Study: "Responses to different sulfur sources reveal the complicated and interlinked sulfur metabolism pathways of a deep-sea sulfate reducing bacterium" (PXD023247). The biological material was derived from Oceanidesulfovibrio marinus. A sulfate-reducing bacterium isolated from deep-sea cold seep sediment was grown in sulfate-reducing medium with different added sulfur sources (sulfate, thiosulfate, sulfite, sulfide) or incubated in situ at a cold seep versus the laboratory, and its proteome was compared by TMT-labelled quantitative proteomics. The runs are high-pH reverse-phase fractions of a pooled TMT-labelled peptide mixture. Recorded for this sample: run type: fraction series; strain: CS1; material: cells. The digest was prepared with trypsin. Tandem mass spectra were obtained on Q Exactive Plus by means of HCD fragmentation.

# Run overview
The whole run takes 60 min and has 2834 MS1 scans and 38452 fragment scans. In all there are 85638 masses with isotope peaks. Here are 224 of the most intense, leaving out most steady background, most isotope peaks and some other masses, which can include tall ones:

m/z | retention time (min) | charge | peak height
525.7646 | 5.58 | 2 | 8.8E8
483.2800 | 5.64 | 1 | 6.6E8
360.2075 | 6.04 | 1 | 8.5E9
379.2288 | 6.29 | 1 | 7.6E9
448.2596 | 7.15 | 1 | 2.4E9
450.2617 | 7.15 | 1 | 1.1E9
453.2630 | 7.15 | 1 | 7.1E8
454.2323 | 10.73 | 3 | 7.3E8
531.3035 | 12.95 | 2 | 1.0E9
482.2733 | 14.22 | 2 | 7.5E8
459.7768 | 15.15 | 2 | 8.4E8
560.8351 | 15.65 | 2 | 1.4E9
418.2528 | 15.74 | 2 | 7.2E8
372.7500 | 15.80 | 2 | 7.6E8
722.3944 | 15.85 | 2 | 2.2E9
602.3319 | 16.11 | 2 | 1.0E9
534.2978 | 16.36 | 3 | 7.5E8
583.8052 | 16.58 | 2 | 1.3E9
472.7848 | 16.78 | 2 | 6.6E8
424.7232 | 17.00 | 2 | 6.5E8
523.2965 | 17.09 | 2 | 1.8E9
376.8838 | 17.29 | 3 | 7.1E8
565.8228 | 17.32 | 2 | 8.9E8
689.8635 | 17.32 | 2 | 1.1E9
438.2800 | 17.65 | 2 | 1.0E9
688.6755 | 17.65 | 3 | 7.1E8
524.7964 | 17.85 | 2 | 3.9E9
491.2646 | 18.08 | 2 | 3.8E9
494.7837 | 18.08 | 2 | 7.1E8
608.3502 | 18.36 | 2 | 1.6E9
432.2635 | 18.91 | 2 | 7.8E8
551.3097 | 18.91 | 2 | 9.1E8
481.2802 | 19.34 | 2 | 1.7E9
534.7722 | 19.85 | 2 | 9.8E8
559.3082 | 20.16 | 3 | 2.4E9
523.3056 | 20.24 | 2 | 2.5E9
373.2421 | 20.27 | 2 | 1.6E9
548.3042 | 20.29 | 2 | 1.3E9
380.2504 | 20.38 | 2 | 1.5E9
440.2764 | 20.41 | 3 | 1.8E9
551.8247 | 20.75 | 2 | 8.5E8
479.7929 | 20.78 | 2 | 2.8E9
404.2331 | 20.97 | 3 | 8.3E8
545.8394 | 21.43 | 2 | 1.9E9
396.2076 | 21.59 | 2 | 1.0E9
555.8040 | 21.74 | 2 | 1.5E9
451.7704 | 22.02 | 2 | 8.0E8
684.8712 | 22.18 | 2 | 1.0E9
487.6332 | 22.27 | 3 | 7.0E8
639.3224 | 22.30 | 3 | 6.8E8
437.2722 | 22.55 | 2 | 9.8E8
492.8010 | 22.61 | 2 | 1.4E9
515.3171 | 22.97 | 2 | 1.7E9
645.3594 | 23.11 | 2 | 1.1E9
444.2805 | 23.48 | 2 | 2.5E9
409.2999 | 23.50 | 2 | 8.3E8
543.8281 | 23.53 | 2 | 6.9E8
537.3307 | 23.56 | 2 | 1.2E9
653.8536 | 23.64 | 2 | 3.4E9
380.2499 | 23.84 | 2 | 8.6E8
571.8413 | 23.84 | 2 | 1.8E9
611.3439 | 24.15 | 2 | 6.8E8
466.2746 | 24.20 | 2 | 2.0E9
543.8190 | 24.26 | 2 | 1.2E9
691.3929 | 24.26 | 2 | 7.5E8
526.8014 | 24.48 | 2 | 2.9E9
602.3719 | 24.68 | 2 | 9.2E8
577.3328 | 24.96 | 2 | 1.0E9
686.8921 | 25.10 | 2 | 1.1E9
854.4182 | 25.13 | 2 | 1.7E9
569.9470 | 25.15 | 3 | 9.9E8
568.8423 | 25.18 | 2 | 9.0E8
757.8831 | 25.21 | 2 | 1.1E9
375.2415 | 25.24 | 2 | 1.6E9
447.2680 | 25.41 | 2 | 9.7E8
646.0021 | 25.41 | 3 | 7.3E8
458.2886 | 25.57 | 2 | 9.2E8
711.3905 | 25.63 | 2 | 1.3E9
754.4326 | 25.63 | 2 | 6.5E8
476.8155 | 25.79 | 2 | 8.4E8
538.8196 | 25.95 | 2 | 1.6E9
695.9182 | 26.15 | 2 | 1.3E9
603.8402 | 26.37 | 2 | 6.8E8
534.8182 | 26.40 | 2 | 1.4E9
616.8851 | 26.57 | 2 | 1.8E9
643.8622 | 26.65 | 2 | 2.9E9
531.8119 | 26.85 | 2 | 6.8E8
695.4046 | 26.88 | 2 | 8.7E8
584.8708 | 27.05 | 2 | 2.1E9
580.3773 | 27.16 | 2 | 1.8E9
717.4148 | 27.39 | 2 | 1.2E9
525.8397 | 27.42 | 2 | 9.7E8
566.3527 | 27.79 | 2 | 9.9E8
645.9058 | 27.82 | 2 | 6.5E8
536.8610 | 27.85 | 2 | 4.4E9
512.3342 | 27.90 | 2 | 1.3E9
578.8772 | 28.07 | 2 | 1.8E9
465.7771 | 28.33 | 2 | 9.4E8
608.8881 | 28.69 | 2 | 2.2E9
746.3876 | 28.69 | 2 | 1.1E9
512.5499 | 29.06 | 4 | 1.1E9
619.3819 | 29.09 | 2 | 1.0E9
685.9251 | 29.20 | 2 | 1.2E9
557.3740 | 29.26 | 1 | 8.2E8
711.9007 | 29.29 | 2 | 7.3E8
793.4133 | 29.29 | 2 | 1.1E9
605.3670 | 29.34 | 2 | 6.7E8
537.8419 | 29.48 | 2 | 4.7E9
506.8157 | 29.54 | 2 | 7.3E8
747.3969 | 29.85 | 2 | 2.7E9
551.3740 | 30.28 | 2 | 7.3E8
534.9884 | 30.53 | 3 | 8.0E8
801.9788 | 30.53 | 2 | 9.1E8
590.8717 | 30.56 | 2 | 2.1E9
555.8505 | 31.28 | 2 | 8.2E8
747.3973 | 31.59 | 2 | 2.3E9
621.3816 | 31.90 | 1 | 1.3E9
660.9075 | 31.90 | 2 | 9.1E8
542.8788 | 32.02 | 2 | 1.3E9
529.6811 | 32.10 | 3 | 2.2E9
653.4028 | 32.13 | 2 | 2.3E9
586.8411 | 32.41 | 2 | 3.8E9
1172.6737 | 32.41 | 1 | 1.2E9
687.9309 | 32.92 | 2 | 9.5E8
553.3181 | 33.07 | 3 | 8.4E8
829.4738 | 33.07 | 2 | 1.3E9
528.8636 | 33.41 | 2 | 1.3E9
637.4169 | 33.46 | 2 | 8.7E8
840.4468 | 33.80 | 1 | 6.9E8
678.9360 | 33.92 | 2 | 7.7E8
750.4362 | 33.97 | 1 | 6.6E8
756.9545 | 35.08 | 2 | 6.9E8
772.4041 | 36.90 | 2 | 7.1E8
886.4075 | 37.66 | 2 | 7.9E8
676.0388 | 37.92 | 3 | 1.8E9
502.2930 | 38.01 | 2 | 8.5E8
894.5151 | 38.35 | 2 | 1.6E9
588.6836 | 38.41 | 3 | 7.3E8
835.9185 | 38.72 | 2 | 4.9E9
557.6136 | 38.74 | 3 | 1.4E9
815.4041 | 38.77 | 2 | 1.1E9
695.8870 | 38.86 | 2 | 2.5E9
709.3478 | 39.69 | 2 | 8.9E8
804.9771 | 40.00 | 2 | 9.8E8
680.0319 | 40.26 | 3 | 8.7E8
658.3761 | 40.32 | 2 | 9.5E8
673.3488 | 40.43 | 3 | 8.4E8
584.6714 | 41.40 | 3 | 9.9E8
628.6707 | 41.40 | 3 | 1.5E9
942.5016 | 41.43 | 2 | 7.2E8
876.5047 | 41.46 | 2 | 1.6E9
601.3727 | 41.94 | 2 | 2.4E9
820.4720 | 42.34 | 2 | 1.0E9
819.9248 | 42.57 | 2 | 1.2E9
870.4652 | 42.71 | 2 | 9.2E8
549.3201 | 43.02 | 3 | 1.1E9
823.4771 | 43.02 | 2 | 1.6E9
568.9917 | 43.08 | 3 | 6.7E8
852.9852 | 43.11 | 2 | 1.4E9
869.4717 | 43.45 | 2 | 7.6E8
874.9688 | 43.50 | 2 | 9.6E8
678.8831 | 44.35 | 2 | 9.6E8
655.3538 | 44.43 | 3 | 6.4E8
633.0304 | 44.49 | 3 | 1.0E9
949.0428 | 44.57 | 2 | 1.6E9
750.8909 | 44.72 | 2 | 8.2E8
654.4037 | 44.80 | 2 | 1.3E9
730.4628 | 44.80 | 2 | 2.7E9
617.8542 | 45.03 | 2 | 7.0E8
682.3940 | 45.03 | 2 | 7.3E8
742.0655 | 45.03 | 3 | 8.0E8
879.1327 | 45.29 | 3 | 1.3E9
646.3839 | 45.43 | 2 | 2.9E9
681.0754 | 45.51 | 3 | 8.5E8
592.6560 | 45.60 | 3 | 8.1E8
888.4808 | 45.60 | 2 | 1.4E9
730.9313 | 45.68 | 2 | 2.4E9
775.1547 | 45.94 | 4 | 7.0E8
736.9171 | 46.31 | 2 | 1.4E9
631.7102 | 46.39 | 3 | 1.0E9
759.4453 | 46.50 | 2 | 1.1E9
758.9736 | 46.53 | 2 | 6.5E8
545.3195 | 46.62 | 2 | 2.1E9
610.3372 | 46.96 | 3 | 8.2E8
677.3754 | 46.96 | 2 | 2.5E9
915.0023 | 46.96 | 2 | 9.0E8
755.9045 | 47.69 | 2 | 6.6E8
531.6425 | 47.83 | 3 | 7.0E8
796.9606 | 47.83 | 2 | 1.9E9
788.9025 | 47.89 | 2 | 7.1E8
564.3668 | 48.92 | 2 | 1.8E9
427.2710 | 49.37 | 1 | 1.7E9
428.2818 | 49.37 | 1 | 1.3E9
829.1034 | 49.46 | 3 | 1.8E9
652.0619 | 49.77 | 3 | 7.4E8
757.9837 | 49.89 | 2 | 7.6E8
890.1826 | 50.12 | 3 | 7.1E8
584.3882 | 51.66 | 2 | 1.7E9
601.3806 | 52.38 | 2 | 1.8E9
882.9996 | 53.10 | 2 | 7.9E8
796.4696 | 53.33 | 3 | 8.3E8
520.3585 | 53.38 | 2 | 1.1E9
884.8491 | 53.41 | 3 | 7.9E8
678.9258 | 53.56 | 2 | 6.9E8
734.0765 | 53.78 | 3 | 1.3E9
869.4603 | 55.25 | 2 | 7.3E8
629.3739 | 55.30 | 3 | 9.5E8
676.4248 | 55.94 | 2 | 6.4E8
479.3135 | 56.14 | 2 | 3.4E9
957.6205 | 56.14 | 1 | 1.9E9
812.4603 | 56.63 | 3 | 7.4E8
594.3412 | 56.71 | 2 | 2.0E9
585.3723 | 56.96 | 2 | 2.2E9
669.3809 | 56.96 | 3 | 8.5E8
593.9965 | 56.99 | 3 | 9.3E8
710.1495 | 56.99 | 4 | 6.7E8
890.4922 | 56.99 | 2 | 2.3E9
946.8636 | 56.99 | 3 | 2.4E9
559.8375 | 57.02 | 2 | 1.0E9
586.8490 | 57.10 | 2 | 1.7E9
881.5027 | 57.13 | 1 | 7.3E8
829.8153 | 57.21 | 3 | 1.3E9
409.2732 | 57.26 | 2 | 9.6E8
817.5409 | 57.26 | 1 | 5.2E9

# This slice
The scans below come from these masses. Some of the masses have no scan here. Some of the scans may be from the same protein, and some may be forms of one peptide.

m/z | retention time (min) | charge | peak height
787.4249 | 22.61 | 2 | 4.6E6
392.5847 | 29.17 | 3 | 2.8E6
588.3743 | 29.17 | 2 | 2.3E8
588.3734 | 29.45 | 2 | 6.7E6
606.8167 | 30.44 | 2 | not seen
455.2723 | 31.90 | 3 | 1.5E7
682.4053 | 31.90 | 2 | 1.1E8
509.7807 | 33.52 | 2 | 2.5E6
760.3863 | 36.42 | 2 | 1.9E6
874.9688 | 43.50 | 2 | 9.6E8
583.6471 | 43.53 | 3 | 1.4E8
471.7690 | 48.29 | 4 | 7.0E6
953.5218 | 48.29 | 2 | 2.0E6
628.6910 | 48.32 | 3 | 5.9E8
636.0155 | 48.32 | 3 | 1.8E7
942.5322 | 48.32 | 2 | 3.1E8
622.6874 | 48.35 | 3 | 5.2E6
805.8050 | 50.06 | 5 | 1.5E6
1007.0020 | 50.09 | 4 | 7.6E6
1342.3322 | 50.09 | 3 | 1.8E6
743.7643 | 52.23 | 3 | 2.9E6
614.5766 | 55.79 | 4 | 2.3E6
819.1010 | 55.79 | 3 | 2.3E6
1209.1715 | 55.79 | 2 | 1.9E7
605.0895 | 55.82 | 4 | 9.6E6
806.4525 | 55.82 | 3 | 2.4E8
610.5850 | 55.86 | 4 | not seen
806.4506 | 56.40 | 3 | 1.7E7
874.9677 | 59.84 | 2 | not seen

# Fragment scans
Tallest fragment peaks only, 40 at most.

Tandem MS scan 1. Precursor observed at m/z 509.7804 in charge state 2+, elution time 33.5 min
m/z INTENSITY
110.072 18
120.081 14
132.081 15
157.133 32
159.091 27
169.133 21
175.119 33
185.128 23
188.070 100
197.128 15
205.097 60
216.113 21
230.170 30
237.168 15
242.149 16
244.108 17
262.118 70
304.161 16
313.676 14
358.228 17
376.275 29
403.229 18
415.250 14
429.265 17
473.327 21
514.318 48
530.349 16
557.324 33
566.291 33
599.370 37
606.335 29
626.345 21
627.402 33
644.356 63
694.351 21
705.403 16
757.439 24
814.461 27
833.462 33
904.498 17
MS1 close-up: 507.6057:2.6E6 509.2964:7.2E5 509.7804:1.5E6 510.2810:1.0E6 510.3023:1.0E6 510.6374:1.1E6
Putative peptide: [TMT6plex]-QAQSLGW (prob. 99%)
Labelled peaks: 159.09 is W immonium | 205.10 is y1 | 230.17 is intact tag | 244.11 is y2-H2O | 262.12 is y2 | 358.23 is b1 | 429.27 is b2 | 557.32 is b3 | 626.35 is b4-H2O | 644.36 is b4 | 757.44 is b5 | 814.46 is b6

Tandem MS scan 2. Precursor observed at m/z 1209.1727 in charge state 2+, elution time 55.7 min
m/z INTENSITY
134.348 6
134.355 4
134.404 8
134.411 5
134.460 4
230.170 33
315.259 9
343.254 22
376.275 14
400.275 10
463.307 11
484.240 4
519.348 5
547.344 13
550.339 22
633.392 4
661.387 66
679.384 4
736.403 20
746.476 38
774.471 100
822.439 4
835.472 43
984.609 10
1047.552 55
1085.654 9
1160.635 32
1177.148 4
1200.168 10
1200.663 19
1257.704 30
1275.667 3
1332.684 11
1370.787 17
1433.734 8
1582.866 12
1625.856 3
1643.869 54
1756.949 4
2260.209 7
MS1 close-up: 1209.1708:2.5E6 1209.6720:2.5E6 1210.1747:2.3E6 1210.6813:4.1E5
Putative peptide: [TMT6plex]-IGFNIPLTGDIPDVGESSK[TMT6plex] (prob. 99%)
Labelled peaks: 230.17 is intact tag | 315.26 is a1 | 343.25 is b1 | 376.28 is y1 | 400.28 is b2 | 463.31 is y2 | 484.24 is PLTGD internal | 519.35 is a3 | 547.34 is b3 | 550.34 is y3 | 633.39 is a4 | 661.39 is b4 | 679.38 is y4 | 736.40 is y5 | 746.48 is a5 | 774.47 is b5 | 822.44 is y14²⁺ | 835.47 is y6 | 984.61 is b7 | 1047.55 is y8 | 1085.65 is b8 | 1160.64 is y9 | 1200.17 is precursor-H2O²⁺ | 1200.66 is precursor-NH3²⁺ | 1257.70 is b10 | 1275.67 is y10 | 1332.68 is y11 | 1370.79 is b11 | 1433.73 is y12 | 1582.87 is b13 | 1625.86 is y14-H2O | 1643.87 is y14 | 1756.95 is y15

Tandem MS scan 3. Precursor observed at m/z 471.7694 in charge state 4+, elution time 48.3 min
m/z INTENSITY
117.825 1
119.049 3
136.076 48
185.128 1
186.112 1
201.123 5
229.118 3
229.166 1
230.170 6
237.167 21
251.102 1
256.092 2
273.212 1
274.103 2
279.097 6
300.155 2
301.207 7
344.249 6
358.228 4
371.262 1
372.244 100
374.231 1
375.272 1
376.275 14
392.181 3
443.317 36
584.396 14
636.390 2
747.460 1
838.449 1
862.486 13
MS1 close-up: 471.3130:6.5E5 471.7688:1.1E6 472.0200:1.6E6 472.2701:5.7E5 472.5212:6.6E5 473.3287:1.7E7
Putative peptide: [TMT6plex]-AAVLYDIASDYPK[TMT6plex] (prob. 99%)
Labelled peaks: 136.08 is Y immonium | 185.13 is IA internal | 201.12 is DI-CO internal | 229.12 is DI internal | 230.17 is intact tag | 237.17 is y2²⁺ | 251.10 is YD-CO internal | 256.09 is ASD-H2O internal | 273.21 is a1 | 274.10 is ASD internal | 279.10 is YD internal | 300.16 is DIA internal | 301.21 is b1 | 344.25 is a2 | 372.24 is b2 | 376.28 is y1 | 392.18 is LYD internal | 443.32 is a3 | 584.40 is b4 | 636.39 is y3 | 747.46 is b5 | 838.45 is y5 | 862.49 is b6

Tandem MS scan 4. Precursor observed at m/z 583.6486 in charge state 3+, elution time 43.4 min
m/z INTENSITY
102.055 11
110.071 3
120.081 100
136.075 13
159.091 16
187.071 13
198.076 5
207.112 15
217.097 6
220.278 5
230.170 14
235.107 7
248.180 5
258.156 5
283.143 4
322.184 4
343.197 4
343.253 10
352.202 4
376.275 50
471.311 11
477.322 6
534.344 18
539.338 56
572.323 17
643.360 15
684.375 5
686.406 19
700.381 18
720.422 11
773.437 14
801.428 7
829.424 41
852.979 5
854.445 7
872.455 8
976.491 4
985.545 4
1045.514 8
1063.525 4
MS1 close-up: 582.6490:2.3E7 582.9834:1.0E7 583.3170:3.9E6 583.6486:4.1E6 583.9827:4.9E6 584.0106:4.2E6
Putative peptide: [TMT6plex]-INDAGEFSFYK[TMT6plex] (prob. 99%)
Labelled peaks: 102.06 is E immonium | 120.08 is F immonium | 136.08 is Y immonium | 187.07 is DA internal | 207.11 is FS-CO internal | 217.10 is FS-H2O internal | 230.17 is intact tag | 235.11 is FS internal | 343.25 is b1 | 376.28 is y1 | 539.34 is y2 | 572.32 is b3 | 643.36 is b4 | 686.41 is y3 | 700.38 is b5 | 773.44 is y4 | 801.43 is a6 | 829.42 is b6 | 976.49 is b7 | 1045.51 is b8-H2O | 1063.53 is b8

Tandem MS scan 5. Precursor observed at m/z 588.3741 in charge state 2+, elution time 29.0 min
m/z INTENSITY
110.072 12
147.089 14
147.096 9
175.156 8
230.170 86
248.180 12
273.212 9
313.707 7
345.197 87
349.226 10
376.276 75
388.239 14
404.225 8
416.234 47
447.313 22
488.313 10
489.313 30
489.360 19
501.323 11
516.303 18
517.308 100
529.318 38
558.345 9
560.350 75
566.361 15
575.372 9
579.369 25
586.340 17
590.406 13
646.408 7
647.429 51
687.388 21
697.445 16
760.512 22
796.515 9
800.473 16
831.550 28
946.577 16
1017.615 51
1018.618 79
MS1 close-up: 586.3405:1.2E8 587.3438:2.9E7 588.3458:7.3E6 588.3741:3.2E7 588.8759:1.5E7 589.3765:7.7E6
Putative peptide: [TMT6plex]-DALGTIK[TMT6plex] (prob. 99%)
Labelled peaks: 230.17 is intact tag | 345.20 is b1 | 376.28 is y1 | 388.24 is a2 | 416.23 is b2 | 489.36 is y2 | 501.32 is a3 | 529.32 is b3 | 558.35 is a4 | 579.37 is precursor-H2O²⁺ | 586.34 is b4 | 590.41 is y3 | 647.43 is y4 | 687.39 is b5 | 760.51 is y5 | 800.47 is b6 | 831.55 is y6

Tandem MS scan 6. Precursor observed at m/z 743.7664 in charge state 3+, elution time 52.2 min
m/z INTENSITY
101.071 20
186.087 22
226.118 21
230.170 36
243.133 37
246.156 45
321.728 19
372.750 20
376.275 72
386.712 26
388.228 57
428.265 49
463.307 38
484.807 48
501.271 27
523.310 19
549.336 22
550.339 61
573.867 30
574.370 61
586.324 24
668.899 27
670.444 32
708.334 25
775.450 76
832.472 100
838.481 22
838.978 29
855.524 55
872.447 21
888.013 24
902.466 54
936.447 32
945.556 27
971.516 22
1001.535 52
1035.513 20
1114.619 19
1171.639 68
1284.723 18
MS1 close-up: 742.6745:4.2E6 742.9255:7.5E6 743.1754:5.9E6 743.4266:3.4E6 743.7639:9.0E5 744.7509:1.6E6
Putative peptide: [TMT6plex]-LVTQ[Deamidated]DDVLGIIGPQSSK[TMT6plex] (prob. 90%)
Labelled peaks: 101.07 is Q immonium | 226.12 is PQ internal | 230.17 is intact tag | 376.28 is y1 | 388.23 is y5²⁺ | 463.31 is y2 | 550.34 is y3 | 775.45 is y5 | 832.47 is y6 | 902.47 is b6 | 945.56 is y7 | 1001.54 is b7 | 1114.62 is b8 | 1171.64 is b9 | 1284.72 is b10

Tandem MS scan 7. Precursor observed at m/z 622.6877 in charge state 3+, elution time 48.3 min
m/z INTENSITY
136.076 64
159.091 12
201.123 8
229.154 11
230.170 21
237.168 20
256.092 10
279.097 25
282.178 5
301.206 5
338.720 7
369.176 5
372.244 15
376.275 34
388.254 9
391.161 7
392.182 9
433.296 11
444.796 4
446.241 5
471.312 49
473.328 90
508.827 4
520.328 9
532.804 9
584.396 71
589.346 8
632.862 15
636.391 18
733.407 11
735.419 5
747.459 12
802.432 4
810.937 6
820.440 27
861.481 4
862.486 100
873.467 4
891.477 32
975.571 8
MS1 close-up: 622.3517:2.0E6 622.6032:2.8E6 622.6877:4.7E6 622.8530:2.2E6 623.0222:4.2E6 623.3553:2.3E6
Relative to scan 3, this peptide measures about 18.01 Da lighter. Recurring here: scan 3's b1, b2, b4, b5, b6, y1, y2²⁺ and y3. Shifted by that mass: that scan's y5 to 820.44.
Putative peptide: [TMT6plex]-AAVLYDIASD[Dehydrated]YPK[TMT6plex] (prob. 80%); or [TMT6plex]-AAVLYDIAS[Dehydrated]DYPK[TMT6plex] (prob. 10%)
These differ only in where the modification sits.
Labelled peaks (top candidate): 136.08 is Y immonium | 230.17 is intact tag | 237.17 is y2²⁺ | 256.09 is ASD[Dehydrated] internal | 279.10 is YD internal | 301.21 is b1 | 369.18 is IASD[Dehydrated] internal | 372.24 is b2 | 376.28 is y1 | 392.18 is LYD internal | 446.24 is y6²⁺ | 471.31 is b3 | 473.33 is y2 | 584.40 is b4 | 636.39 is y3 | 733.41 is y4 | 747.46 is b5 | 802.43 is y5-H2O | 820.44 is y5 | 862.49 is b6 | 873.47 is y6-H2O | 891.48 is y6 | 975.57 is b7

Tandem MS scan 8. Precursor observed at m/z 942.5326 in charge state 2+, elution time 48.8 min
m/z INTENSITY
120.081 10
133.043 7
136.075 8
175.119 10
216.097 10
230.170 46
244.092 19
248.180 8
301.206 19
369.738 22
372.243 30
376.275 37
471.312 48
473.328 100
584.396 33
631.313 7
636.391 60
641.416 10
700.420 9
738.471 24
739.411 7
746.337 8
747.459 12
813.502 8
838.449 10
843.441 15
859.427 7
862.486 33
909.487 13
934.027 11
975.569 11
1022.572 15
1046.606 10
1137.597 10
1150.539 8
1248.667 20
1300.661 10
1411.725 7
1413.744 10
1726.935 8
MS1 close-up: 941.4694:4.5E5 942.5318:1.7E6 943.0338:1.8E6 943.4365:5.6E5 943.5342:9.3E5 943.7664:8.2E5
The same neutral mass as scan 3, in a different charge state. The peaks in common include that scan's b1, b2, b4, b5, b6, y1, y3 and y5.
Putative peptide: [TMT6plex]-AAVLYDIASDYPK[TMT6plex] (prob. 99%)
Labelled peaks: 136.08 is Y immonium | 230.17 is intact tag | 301.21 is b1 | 372.24 is b2 | 376.28 is y1 | 471.31 is b3 | 473.33 is y2 | 584.40 is b4 | 636.39 is y3 | 747.46 is b5 | 838.45 is y5 | 862.49 is b6 | 909.49 is y6 | 975.57 is b7 | 1022.57 is y7 | 1046.61 is b8 | 1137.60 is y8 | 1248.67 is b10 | 1300.66 is y9 | 1411.73 is b11 | 1413.74 is y10

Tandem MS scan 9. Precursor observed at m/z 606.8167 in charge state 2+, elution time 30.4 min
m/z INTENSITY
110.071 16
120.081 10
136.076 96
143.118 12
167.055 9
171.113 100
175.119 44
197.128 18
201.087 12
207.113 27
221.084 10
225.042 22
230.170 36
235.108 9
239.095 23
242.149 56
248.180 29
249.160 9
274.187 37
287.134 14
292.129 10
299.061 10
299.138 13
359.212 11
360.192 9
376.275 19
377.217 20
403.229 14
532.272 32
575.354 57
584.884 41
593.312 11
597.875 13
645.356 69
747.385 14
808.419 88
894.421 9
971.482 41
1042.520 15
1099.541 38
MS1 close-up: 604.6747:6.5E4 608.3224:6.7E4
Putative peptide: LGAYYLEEVR (prob. 99%)
Labelled peaks: 136.08 is Y immonium | 143.12 is a2 | 171.11 is b2 | 175.12 is y1 | 207.11 is AY-CO internal | 235.11 is AY internal | 242.15 is b3 | 274.19 is y2 | 292.13 is GAY internal | 403.23 is y3 | 532.27 is y4 | 645.36 is y5 | 808.42 is y6 | 971.48 is y7 | 1042.52 is y8 | 1099.54 is y9

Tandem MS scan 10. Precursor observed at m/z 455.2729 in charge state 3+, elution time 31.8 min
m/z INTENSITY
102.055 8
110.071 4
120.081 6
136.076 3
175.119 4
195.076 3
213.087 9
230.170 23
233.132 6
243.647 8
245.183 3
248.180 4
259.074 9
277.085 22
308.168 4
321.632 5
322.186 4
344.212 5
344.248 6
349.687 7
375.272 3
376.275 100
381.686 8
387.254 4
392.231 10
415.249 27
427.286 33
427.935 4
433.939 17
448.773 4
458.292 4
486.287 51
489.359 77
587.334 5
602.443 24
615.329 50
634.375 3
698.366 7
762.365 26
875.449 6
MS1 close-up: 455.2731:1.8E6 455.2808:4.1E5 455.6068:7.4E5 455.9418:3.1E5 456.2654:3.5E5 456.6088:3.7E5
Putative peptide: [TMT6plex]-NAAEM[Oxidation]LLK[TMT6plex] (prob. 99%)
Labelled peaks: 102.06 is E immonium | 230.17 is intact tag | 245.18 is y2²⁺ | 259.07 is EM[Oxidation]-H2O internal | 277.09 is EM[Oxidation] internal | 344.21 is b1 | 376.28 is y1 | 387.25 is a2 | 415.25 is b2 | 433.94 is precursor-CH4SO³⁺ | 458.29 is a3 | 486.29 is b3 | 489.36 is y2 | 587.33 is a4 | 602.44 is y3 | 615.33 is b4 | 698.37 is b5-CH4SO | 762.37 is b5 | 875.45 is b6

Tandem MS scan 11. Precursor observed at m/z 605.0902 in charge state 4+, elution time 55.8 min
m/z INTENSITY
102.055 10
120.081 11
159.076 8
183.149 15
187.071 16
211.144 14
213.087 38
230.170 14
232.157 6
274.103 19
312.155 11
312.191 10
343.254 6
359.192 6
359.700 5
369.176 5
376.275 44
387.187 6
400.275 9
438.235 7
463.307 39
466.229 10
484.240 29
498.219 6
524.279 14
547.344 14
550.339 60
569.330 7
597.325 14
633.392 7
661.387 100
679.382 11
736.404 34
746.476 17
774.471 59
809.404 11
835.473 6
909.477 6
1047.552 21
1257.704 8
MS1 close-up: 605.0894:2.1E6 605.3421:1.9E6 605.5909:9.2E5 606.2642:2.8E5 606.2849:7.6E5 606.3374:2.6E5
Same neutral mass as scan 2, at another charge and at about the same time. The peaks in common include that scan's b10, y1, y2, y3, y4, y5, y6 and y8.
Putative peptide: [TMT6plex]-IGFNIPLTGDIPDVGESSK[TMT6plex] (prob. 99%)
Labelled peaks: 102.06 is E immonium | 120.08 is F immonium | 159.08 is TG internal | 183.15 is IP-CO internal | 187.07 is GE internal | 211.14 is IP internal | 213.09 is PD internal | 230.17 is intact tag | 232.16 is y2²⁺ | 274.10 is TGD internal | 312.16 is PDV internal | 312.19 is PLT internal | 343.25 is b1 | 359.70 is y5-H2O²⁺ | 369.18 is PDVG internal | 376.28 is y1 | 387.19 is LTGD internal | 400.28 is b2 | 463.31 is y2 | 484.24 is PLTGD internal | 498.22 is PDVGE internal | 524.28 is y8²⁺ | 547.34 is b3 | 550.34 is y3 | 597.33 is PLTGDI internal | 633.39 is a4 | 661.39 is b4 | 679.38 is y4 | 736.40 is y5 | 746.48 is a5 | 774.47 is b5 | 835.47 is y6 | 1047.55 is y8 | 1257.70 is b10

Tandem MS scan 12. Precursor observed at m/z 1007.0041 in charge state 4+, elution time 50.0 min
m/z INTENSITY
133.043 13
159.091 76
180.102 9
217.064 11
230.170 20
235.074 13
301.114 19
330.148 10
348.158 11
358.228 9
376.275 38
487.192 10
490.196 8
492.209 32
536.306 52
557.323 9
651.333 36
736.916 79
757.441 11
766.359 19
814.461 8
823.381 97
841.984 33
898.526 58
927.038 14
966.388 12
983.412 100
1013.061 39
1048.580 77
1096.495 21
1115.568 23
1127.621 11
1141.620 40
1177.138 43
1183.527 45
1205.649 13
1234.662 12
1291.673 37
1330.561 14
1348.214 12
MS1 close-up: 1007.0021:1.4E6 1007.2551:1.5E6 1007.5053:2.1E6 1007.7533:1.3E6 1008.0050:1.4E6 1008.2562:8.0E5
Relative to scan 1, the neutral mass is about 3006.44 Da heavier. Shared peaks include that scan's b1, b3, b5 and b6.
Putative peptide: [TMT6plex]-QAQSLGWDK[TMT6plex]PIIGGDAWAGGDLM[Oxidation]SLC[Carbamidomethyl]GDDC[Carbamidomethyl]K[TMT6plex] (prob. 99%)
Labelled peaks: 133.04 is C(cam) immonium | 159.09 is W immonium | 217.06 is M[Oxidation]S-H2O internal | 230.17 is intact tag | 235.07 is M[Oxidation]S internal | 301.11 is GGDA internal | 330.15 is LM[Oxidation]S-H2O internal | 348.16 is LM[Oxidation]S internal | 358.23 is b1 | 376.28 is y1 | 492.21 is y6²⁺ | 536.31 is y2 | 557.32 is b3 | 651.33 is y3 | 736.92 is b9²⁺ | 757.44 is b5 | 766.36 is y4 | 814.46 is b6 | 823.38 is y5 | 841.98 is b11²⁺ | 898.53 is b12²⁺ | 927.04 is b13²⁺ | 966.39 is y6-NH3 | 983.41 is y6 | 1013.06 is b15²⁺ | 1048.58 is b16²⁺ | 1096.50 is y7 | 1115.57 is b8 | 1141.62 is b17²⁺ | 1177.14 is b18²⁺ | 1183.53 is y8 | 1205.65 is b19²⁺ | 1291.67 is b21²⁺ | 1330.56 is y9 | 1348.21 is b22²⁺

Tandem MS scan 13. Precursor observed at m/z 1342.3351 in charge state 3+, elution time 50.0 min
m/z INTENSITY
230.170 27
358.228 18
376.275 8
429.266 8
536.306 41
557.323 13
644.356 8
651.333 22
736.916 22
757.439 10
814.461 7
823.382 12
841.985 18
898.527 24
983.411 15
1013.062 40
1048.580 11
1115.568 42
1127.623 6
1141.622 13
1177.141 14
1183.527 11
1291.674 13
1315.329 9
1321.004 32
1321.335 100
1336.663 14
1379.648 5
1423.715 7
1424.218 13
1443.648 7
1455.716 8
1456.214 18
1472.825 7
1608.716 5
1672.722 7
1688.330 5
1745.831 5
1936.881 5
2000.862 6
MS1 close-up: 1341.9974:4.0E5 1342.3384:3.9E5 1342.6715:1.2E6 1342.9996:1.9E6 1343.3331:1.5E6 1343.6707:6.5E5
The same neutral mass as scan 12, at another charge and at about the same time. Recurring here: that scan's b18²⁺, b21²⁺, y1, y2, y3, y5, y6 and y8.
Putative peptide: [TMT6plex]-QAQSLGWDK[TMT6plex]PIIGGDAWAGGDLM[Oxidation]SLC[Carbamidomethyl]GDDC[Carbamidomethyl]K[TMT6plex] (prob. 99%)
Labelled peaks: 230.17 is intact tag | 358.23 is b1 | 376.28 is y1 | 429.27 is b2 | 536.31 is y2 | 557.32 is b3 | 644.36 is b4 | 651.33 is y3 | 736.92 is b9²⁺ | 757.44 is b5 | 814.46 is b6 | 823.38 is y5 | 841.99 is b11²⁺ | 898.53 is b12²⁺ | 983.41 is y6 | 1013.06 is b15²⁺ | 1048.58 is b16²⁺ | 1115.57 is b8 | 1141.62 is b17²⁺ | 1177.14 is b18²⁺ | 1183.53 is y8 | 1291.67 is b21²⁺ | 1321.00 is precursor-CH4SO³⁺ | 1321.34 is precursor-CH4SO³⁺+i | 1336.66 is precursor-NH3³⁺ | 1379.65 is y10-CH4SO | 1423.72 is y23-CH4SO²⁺ | 1424.22 is y23-CH4SO²⁺+i | 1443.65 is y10 | 1455.72 is y23²⁺ | 1456.21 is y23²⁺+i | 1472.83 is b9 | 1608.72 is y13-CH4SO | 1672.72 is y13 | 1936.88 is y16-CH4SO | 2000.86 is y16

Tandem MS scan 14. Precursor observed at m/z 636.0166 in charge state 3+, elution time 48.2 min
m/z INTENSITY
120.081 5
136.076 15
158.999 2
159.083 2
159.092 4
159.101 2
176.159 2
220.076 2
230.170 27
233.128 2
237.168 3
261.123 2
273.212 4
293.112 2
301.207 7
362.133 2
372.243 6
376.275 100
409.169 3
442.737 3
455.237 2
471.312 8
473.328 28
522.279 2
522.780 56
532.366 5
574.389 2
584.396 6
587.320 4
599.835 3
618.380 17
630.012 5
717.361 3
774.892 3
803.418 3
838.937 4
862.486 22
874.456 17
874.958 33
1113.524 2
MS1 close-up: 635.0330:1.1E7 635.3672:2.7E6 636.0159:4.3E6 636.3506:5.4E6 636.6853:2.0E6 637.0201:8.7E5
Putative peptide: unknown

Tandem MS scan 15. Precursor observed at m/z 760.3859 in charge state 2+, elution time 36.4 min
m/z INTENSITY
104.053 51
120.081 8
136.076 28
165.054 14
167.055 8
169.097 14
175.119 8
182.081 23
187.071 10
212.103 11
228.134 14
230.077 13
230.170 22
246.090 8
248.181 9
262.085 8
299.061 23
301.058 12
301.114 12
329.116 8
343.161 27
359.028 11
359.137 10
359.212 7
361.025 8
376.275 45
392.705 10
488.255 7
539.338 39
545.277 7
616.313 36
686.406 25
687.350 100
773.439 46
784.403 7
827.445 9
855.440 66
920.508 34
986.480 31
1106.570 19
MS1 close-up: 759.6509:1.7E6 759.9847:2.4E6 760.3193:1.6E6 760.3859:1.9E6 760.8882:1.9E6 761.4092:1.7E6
Relative to scan 4, the neutral mass is about 229.17 Da lighter. Recurring here: scan 4's y1, y2, y3 and y4. Shifted by that mass: scan 4's b3 to 343.16.
Putative peptide: INDAGEFSFYK[TMT6plex] (prob. 99%)
Labelled peaks: 120.08 is F immonium | 136.08 is Y immonium | 228.13 is b2 | 230.17 is intact tag | 301.11 is NDA internal | 343.16 is b3 | 376.28 is y1 | 539.34 is y2 | 545.28 is y7-NH3²⁺ | 686.41 is y3 | 773.44 is y4 | 920.51 is y5 | 1106.57 is y7

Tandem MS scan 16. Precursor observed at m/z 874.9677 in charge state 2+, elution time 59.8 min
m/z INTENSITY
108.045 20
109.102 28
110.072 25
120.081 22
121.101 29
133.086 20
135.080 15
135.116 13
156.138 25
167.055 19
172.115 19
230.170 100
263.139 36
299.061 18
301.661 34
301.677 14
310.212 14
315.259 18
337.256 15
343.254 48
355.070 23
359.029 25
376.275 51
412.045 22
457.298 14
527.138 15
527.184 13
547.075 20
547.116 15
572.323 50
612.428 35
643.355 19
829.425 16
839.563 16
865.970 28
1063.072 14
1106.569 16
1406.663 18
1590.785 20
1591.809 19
Same neutral mass as scan 4, in a different charge state, but 16 min later. Shared peaks include that scan's b1, b3, b4, b6 and y1.
Putative peptide: [TMT6plex]-INDAGEFSFYK[TMT6plex] (prob. 99%)
Labelled peaks: 120.08 is F immonium | 230.17 is intact tag | 315.26 is a1 | 343.25 is b1 | 376.28 is y1 | 457.30 is b2 | 572.32 is b3 | 643.36 is b4 | 829.43 is b6 | 1106.57 is y7

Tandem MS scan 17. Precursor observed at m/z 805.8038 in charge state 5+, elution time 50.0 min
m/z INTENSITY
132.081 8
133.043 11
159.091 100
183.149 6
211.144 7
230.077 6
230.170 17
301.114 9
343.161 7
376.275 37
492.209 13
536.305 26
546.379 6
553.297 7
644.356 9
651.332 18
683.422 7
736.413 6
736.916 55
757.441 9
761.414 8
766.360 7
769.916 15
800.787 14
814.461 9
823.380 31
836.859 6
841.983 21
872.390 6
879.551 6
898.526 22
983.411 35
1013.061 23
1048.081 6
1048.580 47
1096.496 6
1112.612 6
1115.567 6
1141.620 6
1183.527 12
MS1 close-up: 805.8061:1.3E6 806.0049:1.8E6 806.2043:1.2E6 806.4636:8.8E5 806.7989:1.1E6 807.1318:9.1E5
The same neutral mass as scan 13, in a different charge state and at about the same time. Recurring here: scan 13's b16²⁺, b17²⁺, y1, y2, y3, y5, y6 and y8.
Putative peptide: [TMT6plex]-QAQSLGWDK[TMT6plex]PIIGGDAWAGGDLM[Oxidation]SLC[Carbamidomethyl]GDDC[Carbamidomethyl]K[TMT6plex] (prob. 99%)
Labelled peaks: 133.04 is C(cam) immonium | 159.09 is W immonium | 183.15 is PI-CO internal | 211.14 is PI internal | 230.08 is GGD internal | 230.17 is intact tag | 301.11 is GGDA internal | 343.16 is IGGD internal | 376.28 is y1 | 492.21 is y6²⁺ | 536.31 is y2 | 553.30 is PIIGGD internal | 644.36 is b4 | 651.33 is y3 | 736.92 is b9²⁺ | 757.44 is b5 | 766.36 is y4 | 814.46 is b6 | 823.38 is y5 | 836.86 is y13²⁺ | 841.98 is b11²⁺ | 898.53 is b12²⁺ | 983.41 is y6 | 1013.06 is b15²⁺ | 1048.58 is b16²⁺ | 1096.50 is y7 | 1115.57 is b8 | 1141.62 is b17²⁺ | 1183.53 is y8

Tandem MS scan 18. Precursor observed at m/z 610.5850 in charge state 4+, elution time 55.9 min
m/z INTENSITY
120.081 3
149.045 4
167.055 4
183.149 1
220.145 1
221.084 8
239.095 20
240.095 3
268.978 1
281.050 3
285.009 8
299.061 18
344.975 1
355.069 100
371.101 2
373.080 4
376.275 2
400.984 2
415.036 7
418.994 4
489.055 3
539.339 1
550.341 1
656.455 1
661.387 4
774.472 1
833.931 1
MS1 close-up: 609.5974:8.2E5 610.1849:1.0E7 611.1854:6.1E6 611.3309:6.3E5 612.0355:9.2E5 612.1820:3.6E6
Putative peptide: [TMT6plex]-IGFNIPLTGDIPDVGESSK[TMT6plex], carrying a sodium ion in place of a proton (+21.982 Da) at an undetermined site (prob. 40%); or none of these (prob. 60%)
Labelled peaks: 120.08 is F immonium | 376.28 is y1 | 550.34 is y3 | 661.39 is b4 | 774.47 is b5

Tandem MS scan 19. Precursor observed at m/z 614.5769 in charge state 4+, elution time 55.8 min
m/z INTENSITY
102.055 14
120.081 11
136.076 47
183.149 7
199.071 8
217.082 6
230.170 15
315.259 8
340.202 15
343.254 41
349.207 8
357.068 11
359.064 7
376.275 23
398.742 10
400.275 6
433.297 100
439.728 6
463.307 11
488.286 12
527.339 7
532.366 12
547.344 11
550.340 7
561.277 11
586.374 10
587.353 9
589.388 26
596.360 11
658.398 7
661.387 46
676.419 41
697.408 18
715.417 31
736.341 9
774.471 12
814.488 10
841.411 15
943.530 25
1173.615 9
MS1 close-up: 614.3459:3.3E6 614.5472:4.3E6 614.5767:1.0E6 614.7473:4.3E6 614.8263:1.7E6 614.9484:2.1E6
Compared with scan 11, the neutral mass is about 37.95 Da heavier. Shared peaks include scan 11's b1, b2, b3, b4, b5, y1, y2 and y3.
Putative peptide: [TMT6plex]-IGFNIPLTGDIPDVGESSK[TMT6plex] + a calcium ion in place of two protons (+37.947 Da) (site open) (prob. 90%)
Labelled peaks: 102.06 is E immonium | 120.08 is F immonium | 230.17 is intact tag | 315.26 is a1 | 343.25 is b1 | 376.28 is y1 | 400.28 is b2 | 463.31 is y2 | 547.34 is b3 | 550.34 is y3 | 661.39 is b4 | 736.34 is y12²⁺ | 774.47 is b5 | 841.41 is y14²⁺

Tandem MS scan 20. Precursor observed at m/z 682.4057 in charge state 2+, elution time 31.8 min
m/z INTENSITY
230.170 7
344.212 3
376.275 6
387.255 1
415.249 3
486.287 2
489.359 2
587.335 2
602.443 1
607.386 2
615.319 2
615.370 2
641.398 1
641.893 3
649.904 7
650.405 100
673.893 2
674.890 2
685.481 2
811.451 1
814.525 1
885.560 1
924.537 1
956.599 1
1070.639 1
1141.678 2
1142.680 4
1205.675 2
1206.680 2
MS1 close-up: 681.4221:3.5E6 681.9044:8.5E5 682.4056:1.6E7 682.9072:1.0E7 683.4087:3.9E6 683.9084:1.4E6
The same neutral mass as scan 10, in a different charge state and at about the same time. The peaks in common include that scan's b1, b2, b3, y1, y2 and y3.
Putative peptide: [TMT6plex]-NAAEM[Oxidation]LLK[TMT6plex] (prob. 90%)
Labelled peaks: 230.17 is intact tag | 344.21 is b1 | 376.28 is y1 | 387.26 is a2 | 415.25 is b2 | 486.29 is b3 | 489.36 is y2 | 602.44 is y3 | 650.41 is precursor-CH4SO²⁺ | 673.89 is precursor-NH3²⁺ | 685.48 is y4-CH4SO | 811.45 is b6-CH4SO | 814.53 is y5-CH4SO | 885.56 is y6-CH4SO | 924.54 is b7-CH4SO | 956.60 is y7-CH4SO

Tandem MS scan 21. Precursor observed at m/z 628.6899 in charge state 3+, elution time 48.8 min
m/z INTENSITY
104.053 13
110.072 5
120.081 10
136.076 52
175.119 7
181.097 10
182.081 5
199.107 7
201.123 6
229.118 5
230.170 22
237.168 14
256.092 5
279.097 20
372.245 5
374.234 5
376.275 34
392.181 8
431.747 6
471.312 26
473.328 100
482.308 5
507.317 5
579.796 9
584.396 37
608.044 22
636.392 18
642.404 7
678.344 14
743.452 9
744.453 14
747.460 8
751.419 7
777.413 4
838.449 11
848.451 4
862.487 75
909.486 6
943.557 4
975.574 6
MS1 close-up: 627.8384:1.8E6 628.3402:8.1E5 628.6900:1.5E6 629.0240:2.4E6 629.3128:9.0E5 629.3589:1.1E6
The same neutral mass as scan 3, at another charge. Recurring here: scan 3's b2, b4, b5, b6, y1, y2²⁺, y3 and y5.
Putative peptide: [TMT6plex]-AAVLYDIASDYPK[TMT6plex] (prob. 99%)
Labelled peaks: 136.08 is Y immonium | 201.12 is DI-CO internal | 229.12 is DI internal | 230.17 is intact tag | 237.17 is y2²⁺ | 279.10 is YD internal | 372.25 is b2 | 376.28 is y1 | 392.18 is LYD internal | 471.31 is b3 | 473.33 is y2 | 584.40 is b4 | 636.39 is y3 | 747.46 is b5 | 751.42 is y4 | 838.45 is y5 | 862.49 is b6 | 909.49 is y6 | 975.57 is b7

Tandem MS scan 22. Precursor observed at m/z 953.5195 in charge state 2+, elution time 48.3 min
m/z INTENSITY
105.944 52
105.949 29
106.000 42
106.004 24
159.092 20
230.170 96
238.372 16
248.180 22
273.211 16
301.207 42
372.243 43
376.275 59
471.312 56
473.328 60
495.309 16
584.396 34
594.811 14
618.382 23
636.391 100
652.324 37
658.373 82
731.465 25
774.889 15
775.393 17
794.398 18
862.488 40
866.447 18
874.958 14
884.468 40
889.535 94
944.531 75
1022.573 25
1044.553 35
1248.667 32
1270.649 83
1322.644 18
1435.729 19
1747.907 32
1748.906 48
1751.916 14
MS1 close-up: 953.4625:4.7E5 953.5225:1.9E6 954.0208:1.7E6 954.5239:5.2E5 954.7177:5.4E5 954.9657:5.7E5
Relative to scan 8, the neutral mass is about 21.97 Da heavier. Recurring here: scan 8's b1, b2, b3, b4, b6, y1, y2 and y3. Shifted by that mass: scan 8's b10 to 1270.65, y7 to 1044.55, y9 to 1322.64, y10 to 1435.73.
Putative peptide: [TMT6plex]-AAVLYDIASDYPK[TMT6plex] with a sodium ion in place of a proton (+21.982 Da) (unlocalised) (prob. 90%)
Labelled peaks: 230.17 is intact tag | 273.21 is a1 | 301.21 is b1 | 372.24 is b2 | 376.28 is y1 | 471.31 is b3 | 473.33 is y2 | 584.40 is b4 | 618.38 is y3-H2O | 636.39 is y3 | 862.49 is b6 | 1044.55 is y7 | 1270.65 is b10 | 1322.64 is y9 | 1435.73 is y10

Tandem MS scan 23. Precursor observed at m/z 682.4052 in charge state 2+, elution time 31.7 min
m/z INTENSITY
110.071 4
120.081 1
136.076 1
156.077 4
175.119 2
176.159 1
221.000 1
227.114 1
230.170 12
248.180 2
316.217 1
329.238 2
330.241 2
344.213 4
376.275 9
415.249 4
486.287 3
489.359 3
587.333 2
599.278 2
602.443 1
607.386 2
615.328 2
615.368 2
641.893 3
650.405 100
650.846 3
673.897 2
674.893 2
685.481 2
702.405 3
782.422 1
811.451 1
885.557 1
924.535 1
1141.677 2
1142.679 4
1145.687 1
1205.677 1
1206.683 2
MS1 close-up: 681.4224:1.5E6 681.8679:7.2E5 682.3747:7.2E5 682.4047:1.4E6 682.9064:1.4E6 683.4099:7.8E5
The same precursor as scan 20 and at about the same time. Recurring here: that scan's b1, b2, b3, y1, y2 and y3.
Putative peptide: [TMT6plex]-NAAEM[Oxidation]LLK[TMT6plex] (prob. 90%)
Labelled peaks: 230.17 is intact tag | 316.22 is a1 | 344.21 is b1 | 376.28 is y1 | 415.25 is b2 | 486.29 is b3 | 489.36 is y2 | 587.33 is a4 | 602.44 is y3 | 615.33 is b4 | 650.41 is precursor-CH4SO²⁺ | 673.90 is precursor-NH3²⁺ | 685.48 is y4-CH4SO | 811.45 is b6-CH4SO | 885.56 is y6-CH4SO | 924.54 is b7-CH4SO

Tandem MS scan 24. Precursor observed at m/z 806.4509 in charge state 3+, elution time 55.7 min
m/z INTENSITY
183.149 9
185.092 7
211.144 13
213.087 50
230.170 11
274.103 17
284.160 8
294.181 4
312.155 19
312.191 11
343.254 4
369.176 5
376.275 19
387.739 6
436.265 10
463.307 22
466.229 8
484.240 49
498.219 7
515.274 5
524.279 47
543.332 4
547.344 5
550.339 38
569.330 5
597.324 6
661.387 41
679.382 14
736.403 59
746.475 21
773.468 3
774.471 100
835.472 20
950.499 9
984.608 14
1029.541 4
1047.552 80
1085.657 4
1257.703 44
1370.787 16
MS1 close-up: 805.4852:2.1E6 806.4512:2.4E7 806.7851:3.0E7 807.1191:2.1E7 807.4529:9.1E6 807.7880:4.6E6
The same neutral mass as scan 2, in a different charge state and at about the same time. Shared peaks include that scan's b11, y1, y2, y3, y4, y5, y6 and y8.
Putative peptide: [TMT6plex]-IGFNIPLTGDIPDVGESSK[TMT6plex] (prob. 99%)
Labelled peaks: 183.15 is IP-CO internal | 185.09 is PD-CO internal | 211.14 is IP internal | 213.09 is PD internal | 230.17 is intact tag | 274.10 is TGD internal | 294.18 is PLT-H2O internal | 312.16 is PDV internal | 312.19 is PLT internal | 343.25 is b1 | 369.18 is PDVG internal | 376.28 is y1 | 463.31 is y2 | 484.24 is PLTGD internal | 498.22 is PDVGE internal | 515.27 is y8-H2O²⁺ | 524.28 is y8²⁺ | 547.34 is b3 | 550.34 is y3 | 597.32 is PLTGDI internal | 661.39 is b4 | 679.38 is y4 | 736.40 is y5 | 746.48 is a5 | 774.47 is b5 | 835.47 is y6 | 950.50 is y7 | 984.61 is b7 | 1029.54 is y8-H2O | 1047.55 is y8 | 1085.66 is b8 | 1257.70 is b10 | 1370.79 is b11

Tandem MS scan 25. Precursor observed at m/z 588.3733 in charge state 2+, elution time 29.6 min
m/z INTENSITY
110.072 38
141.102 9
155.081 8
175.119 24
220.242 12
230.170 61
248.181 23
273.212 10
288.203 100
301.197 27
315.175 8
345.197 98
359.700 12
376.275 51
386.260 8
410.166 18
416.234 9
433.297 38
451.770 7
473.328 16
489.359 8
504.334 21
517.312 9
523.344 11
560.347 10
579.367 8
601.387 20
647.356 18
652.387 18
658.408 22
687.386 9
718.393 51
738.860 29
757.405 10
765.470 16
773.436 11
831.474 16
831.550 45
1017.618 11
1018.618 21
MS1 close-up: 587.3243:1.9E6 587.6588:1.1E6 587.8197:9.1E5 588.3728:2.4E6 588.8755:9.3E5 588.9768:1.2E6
The same precursor as scan 5. Recurring here: that scan's b1, b2, b5, y1, y2 and y6.
Putative peptide: [TMT6plex]-DALGTIK[TMT6plex] (prob. 98%)
Labelled peaks: 230.17 is intact tag | 345.20 is b1 | 376.28 is y1 | 416.23 is b2 | 489.36 is y2 | 579.37 is precursor-H2O²⁺ | 687.39 is b5 | 831.55 is y6

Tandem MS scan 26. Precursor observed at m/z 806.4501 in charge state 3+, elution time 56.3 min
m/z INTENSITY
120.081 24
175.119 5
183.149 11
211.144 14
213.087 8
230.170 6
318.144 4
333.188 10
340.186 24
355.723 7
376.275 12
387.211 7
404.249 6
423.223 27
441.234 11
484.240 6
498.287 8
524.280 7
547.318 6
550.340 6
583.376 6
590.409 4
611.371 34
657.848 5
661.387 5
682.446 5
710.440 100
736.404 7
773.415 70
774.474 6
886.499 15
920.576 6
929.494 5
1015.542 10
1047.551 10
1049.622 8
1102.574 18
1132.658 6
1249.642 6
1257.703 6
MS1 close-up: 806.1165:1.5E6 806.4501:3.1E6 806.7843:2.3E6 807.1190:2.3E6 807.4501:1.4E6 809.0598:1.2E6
Same neutral mass as scan 2, at another charge. The peaks in common include that scan's b4, b5, b10, y1, y3, y5 and y8.
Putative peptide: [TMT6plex]-IGFNIPLTGDIPDVGESSK[TMT6plex] (prob. 90%)
Labelled peaks: 120.08 is F immonium | 230.17 is intact tag | 376.28 is y1 | 524.28 is y8²⁺ | 550.34 is y3 | 661.39 is b4 | 736.40 is y5 | 774.47 is b5 | 1047.55 is y8 | 1257.70 is b10

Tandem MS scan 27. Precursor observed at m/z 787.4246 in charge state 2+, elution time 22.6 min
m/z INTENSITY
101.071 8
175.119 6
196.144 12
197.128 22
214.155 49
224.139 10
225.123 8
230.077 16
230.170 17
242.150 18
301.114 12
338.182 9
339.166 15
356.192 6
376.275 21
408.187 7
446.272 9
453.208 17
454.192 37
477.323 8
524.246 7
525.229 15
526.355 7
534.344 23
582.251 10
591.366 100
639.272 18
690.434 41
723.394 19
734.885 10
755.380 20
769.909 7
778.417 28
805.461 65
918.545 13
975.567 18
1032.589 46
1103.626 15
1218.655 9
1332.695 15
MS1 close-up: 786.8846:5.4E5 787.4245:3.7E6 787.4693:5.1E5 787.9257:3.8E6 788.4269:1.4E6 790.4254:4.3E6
Putative peptide: QINDAGGIDVGGTK[TMT6plex] (prob. 99%)
Labelled peaks: 101.07 is a1 | 214.16 is a2 | 224.14 is b2-H2O | 225.12 is b2-NH3 | 230.08 is ND internal | 230.17 is intact tag | 242.15 is b2 | 301.11 is NDA internal | 338.18 is b3-H2O | 339.17 is b3-NH3 | 356.19 is b3 | 376.28 is y1 | 453.21 is b4-H2O | 454.19 is b4-NH3 | 477.32 is y2 | 524.25 is b5-H2O | 525.23 is b5-NH3 | 534.34 is y3 | 582.25 is b6-NH3 | 591.37 is y4 | 639.27 is b7-NH3 | 690.43 is y5 | 723.39 is y13²⁺ | 778.42 is precursor-H2O²⁺ | 805.46 is y6 | 918.55 is y7 | 975.57 is y8 | 1032.59 is y9 | 1103.63 is y10 | 1218.66 is y11 | 1332.70 is y12

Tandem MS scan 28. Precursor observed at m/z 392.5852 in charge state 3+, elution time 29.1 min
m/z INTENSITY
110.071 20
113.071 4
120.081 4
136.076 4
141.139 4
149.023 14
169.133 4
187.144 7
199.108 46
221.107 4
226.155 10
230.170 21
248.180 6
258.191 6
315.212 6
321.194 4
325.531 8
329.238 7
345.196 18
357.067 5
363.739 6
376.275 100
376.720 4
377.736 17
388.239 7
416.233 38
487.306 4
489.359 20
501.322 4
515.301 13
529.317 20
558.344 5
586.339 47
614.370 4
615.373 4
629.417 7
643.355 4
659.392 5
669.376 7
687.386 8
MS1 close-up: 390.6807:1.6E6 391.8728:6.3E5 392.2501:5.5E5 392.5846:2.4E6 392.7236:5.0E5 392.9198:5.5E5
The same neutral mass as scan 5, in a different charge state and at about the same time. Recurring here: scan 5's b1, b2, b3, b4, b5, y1 and y2.
Putative peptide: [TMT6plex]-DALGTIK[TMT6plex] (prob. 99%)
Labelled peaks: 230.17 is intact tag | 315.21 is y4-H2O²⁺ | 345.20 is b1 | 376.28 is y1 | 388.24 is a2 | 416.23 is b2 | 489.36 is y2 | 501.32 is a3 | 529.32 is b3 | 558.34 is a4 | 586.34 is b4 | 629.42 is y4-H2O | 659.39 is a5 | 669.38 is b5-H2O | 687.39 is b5

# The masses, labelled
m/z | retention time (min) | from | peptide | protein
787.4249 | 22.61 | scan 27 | QINDAGGIDVGGTK[TMT6plex] | ABC transporter substrate-binding protein (A0A6P1ZF97)
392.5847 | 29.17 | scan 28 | [TMT6plex]-DALGTIK[TMT6plex] | ABC transporter substrate-binding protein (A0A6P1ZF97)
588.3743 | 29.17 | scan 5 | [TMT6plex]-DALGTIK[TMT6plex] | ABC transporter substrate-binding protein (A0A6P1ZF97)
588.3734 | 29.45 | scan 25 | [TMT6plex]-DALGTIK[TMT6plex] | ABC transporter substrate-binding protein (A0A6P1ZF97)
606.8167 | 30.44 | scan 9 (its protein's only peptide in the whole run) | LGAYYLEEVR | Penicillin-binding protein 1A (A0A6P1ZJ69) (rests on one peptide)
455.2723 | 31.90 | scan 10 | [TMT6plex]-NAAEM[Oxidation]LLK[TMT6plex] | ABC transporter substrate-binding protein (A0A6P1ZF97)
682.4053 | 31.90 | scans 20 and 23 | [TMT6plex]-NAAEM[Oxidation]LLK[TMT6plex] | ABC transporter substrate-binding protein (A0A6P1ZF97)
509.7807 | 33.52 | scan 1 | [TMT6plex]-QAQSLGW | ABC transporter substrate-binding protein (A0A6P1ZF97)
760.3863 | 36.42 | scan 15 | INDAGEFSFYK[TMT6plex] | ABC transporter substrate-binding protein (A0A6P1ZF97)
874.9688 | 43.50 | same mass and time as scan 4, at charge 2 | [TMT6plex]-INDAGEFSFYK[TMT6plex] | ABC transporter substrate-binding protein (A0A6P1ZF97)
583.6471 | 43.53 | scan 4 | [TMT6plex]-INDAGEFSFYK[TMT6plex] | ABC transporter substrate-binding protein (A0A6P1ZF97)
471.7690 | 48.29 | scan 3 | [TMT6plex]-AAVLYDIASDYPK[TMT6plex] | ABC transporter substrate-binding protein (A0A6P1ZF97)
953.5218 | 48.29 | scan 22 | [TMT6plex]-AAVLYDIASDYPK[TMT6plex] and a sodium ion in place of a proton (+21.982 Da), position not fixed by the fragments | ABC transporter substrate-binding protein (A0A6P1ZF97)
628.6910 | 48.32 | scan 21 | [TMT6plex]-AAVLYDIASDYPK[TMT6plex] | ABC transporter substrate-binding protein (A0A6P1ZF97)
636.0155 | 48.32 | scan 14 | no label | -
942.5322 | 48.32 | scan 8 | [TMT6plex]-AAVLYDIASDYPK[TMT6plex] | ABC transporter substrate-binding protein (A0A6P1ZF97)
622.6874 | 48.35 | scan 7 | [TMT6plex]-AAVLYDIASD[Dehydrated]YPK[TMT6plex] (site uncertain) | ABC transporter substrate-binding protein (A0A6P1ZF97)
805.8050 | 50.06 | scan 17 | [TMT6plex]-QAQSLGWDK[TMT6plex]PIIGGDAWAGGDLM[Oxidation]SLC[Carbamidomethyl]GDDC[Carbamidomethyl]K[TMT6plex] | ABC transporter substrate-binding protein (A0A6P1ZF97)
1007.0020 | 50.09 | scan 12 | [TMT6plex]-QAQSLGWDK[TMT6plex]PIIGGDAWAGGDLM[Oxidation]SLC[Carbamidomethyl]GDDC[Carbamidomethyl]K[TMT6plex] | ABC transporter substrate-binding protein (A0A6P1ZF97)
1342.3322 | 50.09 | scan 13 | [TMT6plex]-QAQSLGWDK[TMT6plex]PIIGGDAWAGGDLM[Oxidation]SLC[Carbamidomethyl]GDDC[Carbamidomethyl]K[TMT6plex] | ABC transporter substrate-binding protein (A0A6P1ZF97)
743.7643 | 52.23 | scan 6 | [TMT6plex]-LVTQ[Deamidated]DDVLGIIGPQSSK[TMT6plex] | ABC transporter substrate-binding protein (A0A6P1ZF97)
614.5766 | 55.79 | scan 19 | [TMT6plex]-IGFNIPLTGDIPDVGESSK[TMT6plex] plus a calcium ion in place of two protons (+37.947 Da), site not determined | ABC transporter substrate-binding protein (A0A6P1ZF97)
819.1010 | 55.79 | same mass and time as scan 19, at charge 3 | [TMT6plex]-IGFNIPLTGDIPDVGESSK[TMT6plex] with a calcium ion in place of two protons (+37.947 Da) (unlocalised) | ABC transporter substrate-binding protein (A0A6P1ZF97)
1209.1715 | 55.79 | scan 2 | [TMT6plex]-IGFNIPLTGDIPDVGESSK[TMT6plex] | ABC transporter substrate-binding protein (A0A6P1ZF97)
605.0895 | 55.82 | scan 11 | [TMT6plex]-IGFNIPLTGDIPDVGESSK[TMT6plex] | ABC transporter substrate-binding protein (A0A6P1ZF97)
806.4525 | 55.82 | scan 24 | [TMT6plex]-IGFNIPLTGDIPDVGESSK[TMT6plex] | ABC transporter substrate-binding protein (A0A6P1ZF97)
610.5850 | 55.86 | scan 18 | [TMT6plex]-IGFNIPLTGDIPDVGESSK[TMT6plex] and a sodium ion in place of a proton (+21.982 Da), position not fixed by the fragments (only a guess) | ABC transporter substrate-binding protein (A0A6P1ZF97), if the peptide is right
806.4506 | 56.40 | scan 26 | [TMT6plex]-IGFNIPLTGDIPDVGESSK[TMT6plex] | ABC transporter substrate-binding protein (A0A6P1ZF97)
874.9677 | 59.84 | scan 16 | [TMT6plex]-INDAGEFSFYK[TMT6plex] | ABC transporter substrate-binding protein (A0A6P1ZF97)

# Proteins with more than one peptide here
- Scans 1, 2, 3, 4, 5, 6, 7, 8, 10, 11, 12, 13, 15, 16, 17, 19, 20, 21, 22, 23, 24, 25, 26, 27 and 28: 9 peptides of ABC transporter substrate-binding protein (DQK91_13695, A0A6P1ZF97). These scans cover residues 26-66, 90-106, 166-178, 240-270, 339-345 and 371-381 of its 385 residues. Scan 18 may belong here too.